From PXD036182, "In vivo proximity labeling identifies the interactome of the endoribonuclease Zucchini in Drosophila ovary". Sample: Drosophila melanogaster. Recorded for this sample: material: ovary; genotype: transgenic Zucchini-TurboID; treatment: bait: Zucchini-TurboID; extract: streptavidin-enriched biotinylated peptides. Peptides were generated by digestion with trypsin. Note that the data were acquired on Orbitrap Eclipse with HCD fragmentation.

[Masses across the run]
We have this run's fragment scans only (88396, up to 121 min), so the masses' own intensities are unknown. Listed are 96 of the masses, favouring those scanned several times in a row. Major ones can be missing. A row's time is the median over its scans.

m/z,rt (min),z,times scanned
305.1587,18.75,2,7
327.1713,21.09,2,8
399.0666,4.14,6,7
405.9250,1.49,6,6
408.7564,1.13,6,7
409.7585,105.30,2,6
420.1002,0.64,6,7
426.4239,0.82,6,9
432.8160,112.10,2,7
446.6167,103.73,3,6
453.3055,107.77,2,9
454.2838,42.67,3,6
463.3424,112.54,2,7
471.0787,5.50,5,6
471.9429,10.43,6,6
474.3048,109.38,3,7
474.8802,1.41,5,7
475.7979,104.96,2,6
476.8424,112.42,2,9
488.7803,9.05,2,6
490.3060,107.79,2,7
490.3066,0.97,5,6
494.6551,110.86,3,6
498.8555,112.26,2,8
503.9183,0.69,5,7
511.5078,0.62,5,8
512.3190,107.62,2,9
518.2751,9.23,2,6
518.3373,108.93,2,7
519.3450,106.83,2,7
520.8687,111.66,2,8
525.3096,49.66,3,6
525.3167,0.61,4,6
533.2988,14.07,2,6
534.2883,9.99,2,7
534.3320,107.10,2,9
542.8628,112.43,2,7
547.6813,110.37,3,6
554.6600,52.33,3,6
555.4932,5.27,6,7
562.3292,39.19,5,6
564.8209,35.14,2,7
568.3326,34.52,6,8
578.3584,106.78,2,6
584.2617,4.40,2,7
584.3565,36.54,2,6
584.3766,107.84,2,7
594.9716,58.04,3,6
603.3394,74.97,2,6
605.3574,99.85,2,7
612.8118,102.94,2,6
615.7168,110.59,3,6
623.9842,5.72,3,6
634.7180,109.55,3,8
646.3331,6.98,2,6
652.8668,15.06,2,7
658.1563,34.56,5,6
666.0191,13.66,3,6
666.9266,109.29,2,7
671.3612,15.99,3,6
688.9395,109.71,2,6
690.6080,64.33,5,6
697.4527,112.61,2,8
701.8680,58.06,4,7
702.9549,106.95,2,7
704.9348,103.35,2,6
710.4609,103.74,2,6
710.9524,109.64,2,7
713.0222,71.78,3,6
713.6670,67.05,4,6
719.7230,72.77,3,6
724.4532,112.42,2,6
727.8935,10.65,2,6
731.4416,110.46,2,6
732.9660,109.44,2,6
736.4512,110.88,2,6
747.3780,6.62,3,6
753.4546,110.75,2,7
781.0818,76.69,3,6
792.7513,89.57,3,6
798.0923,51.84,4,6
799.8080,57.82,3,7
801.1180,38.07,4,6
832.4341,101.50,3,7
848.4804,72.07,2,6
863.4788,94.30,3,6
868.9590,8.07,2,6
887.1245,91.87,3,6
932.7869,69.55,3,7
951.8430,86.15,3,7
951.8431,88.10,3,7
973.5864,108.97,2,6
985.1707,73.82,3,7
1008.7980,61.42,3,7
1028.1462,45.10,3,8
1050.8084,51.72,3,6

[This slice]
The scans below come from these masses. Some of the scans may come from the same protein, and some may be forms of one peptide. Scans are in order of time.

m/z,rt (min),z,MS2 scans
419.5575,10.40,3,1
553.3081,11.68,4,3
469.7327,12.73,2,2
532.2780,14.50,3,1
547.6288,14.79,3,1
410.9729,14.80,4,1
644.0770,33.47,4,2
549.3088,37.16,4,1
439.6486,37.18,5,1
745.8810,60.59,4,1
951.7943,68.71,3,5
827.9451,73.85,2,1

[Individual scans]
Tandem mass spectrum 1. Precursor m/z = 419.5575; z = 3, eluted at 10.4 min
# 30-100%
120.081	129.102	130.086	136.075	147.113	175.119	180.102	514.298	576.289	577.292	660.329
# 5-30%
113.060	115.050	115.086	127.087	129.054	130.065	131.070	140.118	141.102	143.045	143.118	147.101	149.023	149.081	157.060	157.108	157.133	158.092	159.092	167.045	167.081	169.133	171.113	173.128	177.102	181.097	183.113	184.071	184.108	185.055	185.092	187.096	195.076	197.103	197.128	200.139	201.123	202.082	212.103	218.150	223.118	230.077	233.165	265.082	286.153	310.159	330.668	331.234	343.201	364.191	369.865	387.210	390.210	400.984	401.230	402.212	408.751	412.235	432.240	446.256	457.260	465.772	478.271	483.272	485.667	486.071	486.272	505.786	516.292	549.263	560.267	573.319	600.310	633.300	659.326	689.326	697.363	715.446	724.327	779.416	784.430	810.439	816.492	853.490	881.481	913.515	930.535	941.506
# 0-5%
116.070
Peak labels: y1+ +K (147.113), y2+ +A (218.150), y3+ +L (331.234), y4+ +D (446.256), y6+ +IR (715.446), y7+ +T (816.492), y7++ (408.751), y8+ +N (930.535), y8++ (465.772), y9++ +P (514.298), y9+++ (343.201), b2+ +ND (230.077), y1-H2O+ (129.102), y1-NH3+ (130.086), y2-H2O+ (200.139), y2-NH3+ (201.123), y8-NH3+ (913.515), y8-NH3++ (457.260), y9-NH3++ (505.786), a2+ (202.082)
Putative IDs:
* NDPNTIRDLAK - 99%
Protein: Ras-like GTP-binding protein Rho1 (Rho1, P48148)

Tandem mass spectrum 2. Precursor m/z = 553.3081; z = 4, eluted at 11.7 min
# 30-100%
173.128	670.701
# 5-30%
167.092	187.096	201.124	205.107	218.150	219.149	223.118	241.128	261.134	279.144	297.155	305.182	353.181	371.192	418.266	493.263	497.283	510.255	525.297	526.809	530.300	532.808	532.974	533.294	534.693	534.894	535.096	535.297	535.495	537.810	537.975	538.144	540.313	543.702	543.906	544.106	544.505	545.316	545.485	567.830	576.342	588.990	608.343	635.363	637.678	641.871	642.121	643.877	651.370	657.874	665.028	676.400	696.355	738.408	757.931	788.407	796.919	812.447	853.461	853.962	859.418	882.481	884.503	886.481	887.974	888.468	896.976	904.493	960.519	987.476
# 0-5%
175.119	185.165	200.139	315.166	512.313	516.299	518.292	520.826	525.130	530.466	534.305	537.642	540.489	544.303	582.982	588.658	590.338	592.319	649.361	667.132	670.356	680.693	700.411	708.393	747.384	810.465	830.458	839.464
Peak labels: y2+ +AK (218.150), y3+ +S (305.182), y4+ +I (418.266), y5+ +D (533.294), y6+ +Y (696.355), y7+ +Y (859.418), y8+ +Q (987.476), y14++ (882.481), y14+++ (588.658), y15+++ +F (637.678), y16+++ +V (670.701), y17+++ +I (708.393), b2+ +SI (201.124), b11++ (676.400), b12++ +Y (757.931), b13++ +Y (839.464), b14++ +D (896.976), b16+++ +IS (665.028), y2-H2O+ (200.139), b13-H2O++ (830.458), b14-H2O++ (887.974), b14-NH3++ (888.468), a2+ (173.128), internal IVFH (497.283), y14+++ M+1 (588.990)
Putative IDs:
* SIVFHRKKNLQYYDISAK - 99%
Protein: GTP-binding nuclear protein Ran (Ran, Q9VZ23)

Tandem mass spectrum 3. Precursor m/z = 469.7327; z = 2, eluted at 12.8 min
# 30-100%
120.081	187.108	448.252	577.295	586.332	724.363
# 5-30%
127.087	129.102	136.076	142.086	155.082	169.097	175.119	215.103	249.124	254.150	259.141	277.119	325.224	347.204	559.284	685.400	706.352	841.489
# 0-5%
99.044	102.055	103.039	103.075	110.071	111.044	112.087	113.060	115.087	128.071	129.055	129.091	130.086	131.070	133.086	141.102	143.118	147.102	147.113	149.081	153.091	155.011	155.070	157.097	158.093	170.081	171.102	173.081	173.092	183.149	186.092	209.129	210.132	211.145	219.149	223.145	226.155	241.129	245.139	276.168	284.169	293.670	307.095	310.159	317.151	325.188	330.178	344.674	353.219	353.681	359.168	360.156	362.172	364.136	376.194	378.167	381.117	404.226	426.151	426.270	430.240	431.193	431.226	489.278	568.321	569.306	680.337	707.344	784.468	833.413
Peak labels: y1+ +R (175.119), y2+ +T (276.168), y3+ +A (347.204), y4+ +T (448.252), y5+ +E (577.295), y6+ +F (724.363), b2+ +DV (215.103), b3+ +F (362.172), y1-NH3+ (158.093), y2-NH3+ (259.141), y3-NH3+ (330.178), y4-H2O+ (430.240), y4-NH3+ (431.226), y5-H2O+ (559.284), y6-H2O+ (706.352), y6-NH3+ (707.344), y6-H2O++ (353.681), a2+ (187.108), internal TA-H2O (155.082), internal TA (173.092), internal FE-CO (249.124), internal FE (277.119), internal FET-H2O (360.156), internal FET (378.167), E immonium (102.055), R-NH3 immonium (112.087), F immonium (120.081)
Putative IDs:
* DVFETATR - 99%
Protein: Ras-like GTP-binding protein Rho1 (Rho1, P48148)

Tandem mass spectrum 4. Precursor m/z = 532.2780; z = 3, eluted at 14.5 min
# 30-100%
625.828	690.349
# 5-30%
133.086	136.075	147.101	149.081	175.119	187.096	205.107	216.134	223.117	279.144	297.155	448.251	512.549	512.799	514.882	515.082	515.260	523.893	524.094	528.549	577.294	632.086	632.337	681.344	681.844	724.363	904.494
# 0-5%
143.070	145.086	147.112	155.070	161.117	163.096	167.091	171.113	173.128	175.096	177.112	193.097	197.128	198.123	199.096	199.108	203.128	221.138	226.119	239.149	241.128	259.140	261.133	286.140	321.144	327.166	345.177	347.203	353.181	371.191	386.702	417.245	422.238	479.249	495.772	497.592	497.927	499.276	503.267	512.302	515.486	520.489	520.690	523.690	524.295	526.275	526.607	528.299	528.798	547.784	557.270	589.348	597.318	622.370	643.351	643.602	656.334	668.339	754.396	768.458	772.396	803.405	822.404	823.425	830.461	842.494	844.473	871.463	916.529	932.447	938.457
Compared with scan 3, the neutral mass is about 656.36 Da heavier. Shared peaks include scan 3's y1+, y3+, y4+, y5+ and y6+. Moved by the same mass: scan 3's b2+ to 871.463 (b8+ here).
Peak labels: y1+ +R (175.119), y3+ +AT (347.203), y4+ +T (448.251), y5+ +E (577.294), y6+ +F (724.363), y7+ +V (823.425), y8+ +D (938.457), y9++ +R (547.784), y10++ +V (597.318), y11++ +G (625.828), y12++ +E (690.349), y13++ +K (754.396), y13+++ (503.267), b2+ +SK (216.134), b3+ +E (345.177), b7+ (772.396), b7++ (386.702), b8+ +V (871.463), y2-NH3+ (259.140), y12-H2O++ (681.344), b2-H2O+ (198.123), b2-NH3+ (199.108), b3-H2O+ (327.166), precursor-H2O+++ (526.275), precursor-NH3+++ (526.607), internal EGV (286.140), y12-H2O++ M+1 (681.844)
Putative IDs:
* SKEGVRDVFETATR - 99%
Protein: Ras-like GTP-binding protein Rho1 (Rho1, P48148)

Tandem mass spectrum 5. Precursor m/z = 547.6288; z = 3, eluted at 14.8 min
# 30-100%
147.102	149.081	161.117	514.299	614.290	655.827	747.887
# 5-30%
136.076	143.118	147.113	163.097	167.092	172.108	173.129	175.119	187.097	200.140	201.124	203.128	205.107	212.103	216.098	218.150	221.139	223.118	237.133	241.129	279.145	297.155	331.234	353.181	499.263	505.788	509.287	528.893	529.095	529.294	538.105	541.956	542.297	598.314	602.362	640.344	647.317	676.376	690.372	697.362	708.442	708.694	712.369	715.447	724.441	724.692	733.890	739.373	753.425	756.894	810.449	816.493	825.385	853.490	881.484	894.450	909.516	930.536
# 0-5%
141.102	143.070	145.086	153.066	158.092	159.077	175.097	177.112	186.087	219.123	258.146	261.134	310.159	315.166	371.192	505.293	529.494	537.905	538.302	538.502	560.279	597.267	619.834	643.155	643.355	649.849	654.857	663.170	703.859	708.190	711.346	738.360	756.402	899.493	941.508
Against scan 1, the neutral mass is about 384.21 Da heavier. Shared peaks include scan 1's y1+, y2+, y3+, y6+, y7+, y8+ and y9++. Shifted by that mass: scan 1's b2+ to 614.290 (b5+ here).
Peak labels: y1+ +K (147.113), y2+ +A (218.150), y3+ +L (331.234), y5+ +RD (602.362), y6+ +I (715.447), y7+ +T (816.493), y8+ +N (930.536), y9++ +P (514.299), y13+++ (509.287), b4+ (499.263), b5+ +D (614.290), b6+ +P (711.346), b7+ +N (825.385), b10++ +TIR (598.314), b11++ +D (655.827), b12++ +L (712.369), b13++ +A (747.887), y2-H2O+ (200.140), y9-H2O++ (505.293), y9-NH3++ (505.788), y11-H2O++ (619.834), b4-H2O++ (241.129), b5-NH3+ (597.267), b11-NH3++ (647.317), b12-NH3++ (703.859), b13-NH3++ (739.373), a2+ (201.124), precursor-NH3+++ (541.956), internal PN (212.103), internal NT (216.098), internal PNTIRD (697.362)
Putative IDs:
* DLRNDPNTIRDLAK - 99%
Protein: Ras-like GTP-binding protein Rho1 (Rho1, P48148)

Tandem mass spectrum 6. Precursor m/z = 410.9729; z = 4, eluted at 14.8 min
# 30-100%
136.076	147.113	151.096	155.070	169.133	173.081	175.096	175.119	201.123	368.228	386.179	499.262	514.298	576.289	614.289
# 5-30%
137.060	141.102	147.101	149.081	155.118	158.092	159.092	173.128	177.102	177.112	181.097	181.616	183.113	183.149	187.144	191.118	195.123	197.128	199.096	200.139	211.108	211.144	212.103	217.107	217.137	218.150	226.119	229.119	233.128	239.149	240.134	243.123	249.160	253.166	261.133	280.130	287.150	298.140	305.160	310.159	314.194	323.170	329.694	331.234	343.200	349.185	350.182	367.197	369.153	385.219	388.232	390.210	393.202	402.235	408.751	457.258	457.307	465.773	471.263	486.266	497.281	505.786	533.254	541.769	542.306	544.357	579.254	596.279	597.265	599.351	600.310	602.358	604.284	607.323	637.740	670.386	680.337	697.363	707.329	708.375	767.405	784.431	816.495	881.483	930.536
The same neutral mass as scan 5, at another charge and at about the same time. Shared peaks include that scan's b5+, y1+, y2+, y3+, y5+, y7+, y8+ and y9++.
Peak labels: y1+ +K (147.113), y2+ +A (218.150), y3+ +L (331.234), y5+ +RD (602.358), y7+ +TI (816.495), y7++ (408.751), y8+ +N (930.536), y8++ (465.773), y9++ +P (514.298), y9+++ (343.200), b2+ +DL (229.119), b3+ +R (385.219), b4+ +N (499.262), b5+ +D (614.289), y2-H2O+ (200.139), y8-NH3++ (457.258), y9-NH3++ (505.786), b2-H2O+ (211.108), b5-H2O+ (596.279), b5-NH3+ (597.265), a2+ (201.123), internal RND (386.179), internal TIRD (486.266), internal PNTIRD (697.363)
Putative IDs:
* DLRNDPNTIRDLAK - 99%
Protein: Ras-like GTP-binding protein Rho1 (Rho1, P48148)

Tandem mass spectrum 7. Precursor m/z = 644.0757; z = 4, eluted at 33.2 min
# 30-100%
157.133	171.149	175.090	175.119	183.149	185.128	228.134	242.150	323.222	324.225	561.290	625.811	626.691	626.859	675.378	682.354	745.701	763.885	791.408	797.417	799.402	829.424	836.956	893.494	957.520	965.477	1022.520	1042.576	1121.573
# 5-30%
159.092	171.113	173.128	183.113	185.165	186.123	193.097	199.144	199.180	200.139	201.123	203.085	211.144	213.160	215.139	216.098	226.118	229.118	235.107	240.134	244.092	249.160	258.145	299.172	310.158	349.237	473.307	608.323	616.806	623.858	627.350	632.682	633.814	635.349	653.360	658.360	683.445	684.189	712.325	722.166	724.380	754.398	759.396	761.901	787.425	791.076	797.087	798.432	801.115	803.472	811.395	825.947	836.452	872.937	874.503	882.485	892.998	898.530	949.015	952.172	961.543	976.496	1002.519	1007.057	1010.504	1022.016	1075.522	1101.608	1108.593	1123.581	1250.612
Peak labels: y1+ +R (175.119), y6+ (675.378), y7+ +K (803.472), y8+ +A (874.503), y9+ +S (961.543), y10+ +C(+57.02) (1121.573), y10++ (561.290), y11+ +E (1250.612), y11++ (625.811), y12++ +L (682.354), y13++ +Y (763.885), y14++ +A (799.402), y15++ +F (872.937), y17++ +NA (965.477), y18++ +I (1022.016), y19+++ +K (724.380), y21+++ +AE (791.076), b2+ +AM (203.085), b8+ (829.424), b9+ +F (976.496), y11-H2O++ (616.806), a2+ (175.090), internal INA (299.172), y21+++ M+1 (791.408), y18++ M+1 (1022.520)
Putative IDs:
* AMAEKINAFAYLEC(+57.02)SAKSKEGVR - 99%
Protein: Ras-like GTP-binding protein Rho1 (Rho1, P48148)

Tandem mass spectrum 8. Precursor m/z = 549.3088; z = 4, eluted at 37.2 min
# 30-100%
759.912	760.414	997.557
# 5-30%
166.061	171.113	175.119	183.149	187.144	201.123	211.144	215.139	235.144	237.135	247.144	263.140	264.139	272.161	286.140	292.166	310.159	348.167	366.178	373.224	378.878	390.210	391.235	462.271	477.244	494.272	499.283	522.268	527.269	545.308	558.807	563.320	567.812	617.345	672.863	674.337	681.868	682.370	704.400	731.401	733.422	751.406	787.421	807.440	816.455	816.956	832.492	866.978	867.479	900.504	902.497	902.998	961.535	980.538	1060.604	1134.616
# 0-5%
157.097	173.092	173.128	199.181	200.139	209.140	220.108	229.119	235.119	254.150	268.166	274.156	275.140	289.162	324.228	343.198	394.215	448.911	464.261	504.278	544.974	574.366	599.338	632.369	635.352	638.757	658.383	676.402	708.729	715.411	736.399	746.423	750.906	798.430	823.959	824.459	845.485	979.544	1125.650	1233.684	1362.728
Peak labels: y1+ +R (175.119), y2+ +N (289.162), y3+ +T (390.210), y4+ +H (527.269), y4++ (264.139), y5+ +F (674.337), y6+ +I (787.421), y6++ (394.215), y7+ +L (900.504), y8+ +P (997.557), y8++ (499.283), y9+ +H (1134.616), y9++ (567.812), y9+++ (378.878), y10+ +V (1233.684), y10++ (617.345), y11+ +E (1362.728), y11++ (681.868), y12++ +V (731.401), y13++ +G (759.912), y14++ +L (816.455), y15++ +T (866.978), y16++ +A (902.497), b2+ +KY (292.166), b3+ +V (391.235), b4+ +A (462.271), b5+ +T (563.320), b6+ +L (676.402), b7+ +G (733.422), b8+ +V (832.492), b9+ +E (961.535), b10+ +V (1060.604), b11++ +H (599.338), b13++ +PL (704.400), y8-H2O+ (979.544), y8-NH3+ (980.538), y9-H2O++ (558.807), y11-H2O++ (672.863), y13-H2O++ (750.906), y13-NH3++ (751.406), b2-H2O+ (274.156), b2-NH3+ (275.140), b3-H2O+ (373.224), b5-H2O+ (545.308), b7-H2O+ (715.411), internal GV (157.097), internal VA (171.113), internal AT (173.092), internal PL-CO (183.149), internal TL-CO (187.144), internal VE-CO (201.123), internal VH-CO (209.140), internal PL (211.144), internal TL (215.139), internal VE (229.119), internal HP (235.119), internal YV-CO (235.144), internal VH (237.135), internal VAT-H2O (254.150), internal YV (263.140), internal VAT (272.161), internal GVE (286.140), internal PLI (324.228), internal ATLG (343.198), internal EVH-H2O (348.167), internal EVH (366.178), y11++ M+1 (682.370), y13++ M+1 (760.414), y14++ M+1 (816.956), y15++ M+1 (867.479), y16++ M+1 (902.998)
Putative IDs:
* KYVATLGVEVHPLIFHTNR - 99%
Protein: GTP-binding nuclear protein Ran (Ran, Q9VZ23)

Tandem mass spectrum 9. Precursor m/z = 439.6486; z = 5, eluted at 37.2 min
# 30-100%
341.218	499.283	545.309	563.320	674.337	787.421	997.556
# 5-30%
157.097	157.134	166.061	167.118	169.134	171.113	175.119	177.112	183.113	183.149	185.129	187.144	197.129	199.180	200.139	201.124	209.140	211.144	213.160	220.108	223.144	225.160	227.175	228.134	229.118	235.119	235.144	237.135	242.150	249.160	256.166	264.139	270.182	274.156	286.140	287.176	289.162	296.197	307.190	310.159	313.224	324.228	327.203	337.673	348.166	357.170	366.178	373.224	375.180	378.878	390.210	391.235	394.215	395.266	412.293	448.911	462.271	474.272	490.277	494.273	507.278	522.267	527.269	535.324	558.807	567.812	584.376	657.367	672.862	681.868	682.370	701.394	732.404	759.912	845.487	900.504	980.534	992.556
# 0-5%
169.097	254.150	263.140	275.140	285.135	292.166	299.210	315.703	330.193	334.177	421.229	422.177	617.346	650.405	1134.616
Same neutral mass as scan 8, at another charge and at about the same time. Shared peaks include scan 8's y8+, y8++, y9+, y9++, y9+++, y10++, y11++ and y13++.
Peak labels: y1+ +R (175.119), y2+ +N (289.162), y3+ +T (390.210), y4+ +H (527.269), y4++ (264.139), y5+ +F (674.337), y5++ (337.673), y6+ +I (787.421), y6++ (394.215), y7+ +L (900.504), y8+ +P (997.556), y8++ (499.283), y9+ +H (1134.616), y9++ (567.812), y9+++ (378.878), y10++ +V (617.346), y11++ +E (681.868), y13++ +GV (759.912), b2+ +KY (292.166), b3+ +V (391.235), b4+ +A (462.271), b5+ +T (563.320), y8-NH3+ (980.534), y8-H2O++ (490.277), y9-H2O++ (558.807), y11-H2O++ (672.862), b2-H2O+ (274.156), b2-NH3+ (275.140), b3-H2O+ (373.224), b5-H2O+ (545.309), b6-NH3++ (330.193), a5+ (535.324), internal GV (157.097), internal VA (171.113), internal PL-CO (183.149), internal LI-CO (199.180), internal VE-CO (201.124), internal VH-CO (209.140), internal PL (211.144), internal LI (227.175), internal VE (229.118), internal HP (235.119), internal YV-CO (235.144), internal VH (237.135), internal YV (263.140), internal LGV (270.182), internal FH (285.135), internal GVE (286.140), internal PLI (324.228), internal YVA (334.177), internal EVH-H2O (348.166), internal EVH (366.178), y11++ M+1 (682.370)
Putative IDs:
* KYVATLGVEVHPLIFHTNR - 99%
Protein: GTP-binding nuclear protein Ran (Ran, Q9VZ23)

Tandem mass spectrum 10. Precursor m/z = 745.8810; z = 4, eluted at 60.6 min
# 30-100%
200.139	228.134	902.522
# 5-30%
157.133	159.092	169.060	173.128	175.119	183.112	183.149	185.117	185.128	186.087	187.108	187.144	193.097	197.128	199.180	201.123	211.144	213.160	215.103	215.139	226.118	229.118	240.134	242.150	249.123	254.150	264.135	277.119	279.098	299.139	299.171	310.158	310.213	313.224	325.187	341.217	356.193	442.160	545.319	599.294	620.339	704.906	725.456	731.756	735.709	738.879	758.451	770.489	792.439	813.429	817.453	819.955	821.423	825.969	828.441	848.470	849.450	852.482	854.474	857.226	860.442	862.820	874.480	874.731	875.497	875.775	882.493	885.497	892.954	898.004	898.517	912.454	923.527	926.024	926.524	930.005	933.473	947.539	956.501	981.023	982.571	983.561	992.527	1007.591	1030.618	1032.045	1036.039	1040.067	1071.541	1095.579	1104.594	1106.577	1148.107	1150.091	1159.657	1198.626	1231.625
Peak labels: y1+ +R (175.119), y4+ +WLA (545.319), y7+ +PFL (902.522), y8+ +K (1030.618), y9+ +E (1159.657), y13++ (849.450), y14++ +S (892.954), y16++ +AK (992.527), y17++ +S (1036.039), y19++ +DI (1150.091), y20++ +Y (1231.625), y20+++ (821.423), y21+++ +Y (875.775), b2+ +NL (228.134), b3+ +Q (356.193), b22+++ (912.454), y7-NH3+ (885.497), a2+ (200.139), internal YYD (442.160), W immonium (159.092)
Putative IDs:
* NLQYYDISAKSNYNFEKPFLWLAR - 99%
Protein: GTP-binding nuclear protein Ran (Ran, Q9VZ23)

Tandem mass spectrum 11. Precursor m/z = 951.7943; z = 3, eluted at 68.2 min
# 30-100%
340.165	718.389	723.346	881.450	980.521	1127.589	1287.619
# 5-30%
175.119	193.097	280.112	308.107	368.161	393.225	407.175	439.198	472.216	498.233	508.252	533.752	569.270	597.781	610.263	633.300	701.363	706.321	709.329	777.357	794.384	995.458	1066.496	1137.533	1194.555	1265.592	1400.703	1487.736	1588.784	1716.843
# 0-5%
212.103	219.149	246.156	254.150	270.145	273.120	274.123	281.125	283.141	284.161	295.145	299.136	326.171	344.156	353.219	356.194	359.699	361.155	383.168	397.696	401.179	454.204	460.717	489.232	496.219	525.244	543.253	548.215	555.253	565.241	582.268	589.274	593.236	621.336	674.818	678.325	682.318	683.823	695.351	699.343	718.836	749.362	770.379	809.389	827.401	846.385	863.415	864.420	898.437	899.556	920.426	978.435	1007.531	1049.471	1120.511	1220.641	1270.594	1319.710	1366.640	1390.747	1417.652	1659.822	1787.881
Peak labels: -
Putative IDs: no peptide assigned

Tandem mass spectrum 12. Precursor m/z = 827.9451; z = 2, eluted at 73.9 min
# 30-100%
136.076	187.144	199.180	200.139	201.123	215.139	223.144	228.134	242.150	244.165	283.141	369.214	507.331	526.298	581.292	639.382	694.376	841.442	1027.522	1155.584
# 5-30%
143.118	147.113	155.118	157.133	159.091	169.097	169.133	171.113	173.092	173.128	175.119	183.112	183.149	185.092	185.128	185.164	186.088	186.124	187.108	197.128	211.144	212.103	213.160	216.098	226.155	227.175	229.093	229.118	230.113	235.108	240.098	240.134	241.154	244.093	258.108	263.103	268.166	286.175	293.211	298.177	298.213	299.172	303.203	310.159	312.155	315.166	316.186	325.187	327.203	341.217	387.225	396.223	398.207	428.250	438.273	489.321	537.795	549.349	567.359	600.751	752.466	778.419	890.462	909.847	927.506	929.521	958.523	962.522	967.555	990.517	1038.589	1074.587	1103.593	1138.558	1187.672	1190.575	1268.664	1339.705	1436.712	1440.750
Peak labels: -
Putative IDs: unidentified

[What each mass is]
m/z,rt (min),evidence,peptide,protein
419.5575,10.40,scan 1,NDPNTIRDLAK,Rho1
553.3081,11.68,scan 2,SIVFHRKKNLQYYDISAK,Ran
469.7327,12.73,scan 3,DVFETATR,Rho1
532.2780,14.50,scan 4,SKEGVRDVFETATR,Rho1
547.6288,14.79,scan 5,DLRNDPNTIRDLAK,Rho1
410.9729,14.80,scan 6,DLRNDPNTIRDLAK,Rho1
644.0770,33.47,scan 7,AMAEKINAFAYLEC(+57.02)SAKSKEGVR,Rho1
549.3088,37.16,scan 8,KYVATLGVEVHPLIFHTNR,Ran
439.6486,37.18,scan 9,KYVATLGVEVHPLIFHTNR,Ran
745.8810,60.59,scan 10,NLQYYDISAKSNYNFEKPFLWLAR,Ran
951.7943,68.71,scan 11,not assigned,-
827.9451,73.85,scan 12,not assigned,-

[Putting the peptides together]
- Scans 1, 3, 4, 5, 6 and 7: 5 peptides of Ras-like GTP-binding protein Rho1 (Rho1, P48148). These scans cover residues 120-133 and 146-176 of its 192 residues.
- Scans 2, 8, 9 and 10: 3 peptides of GTP-binding nuclear protein Ran (Ran, Q9VZ23). These scans cover residues 38-56 and 135-166 of its 216 residues.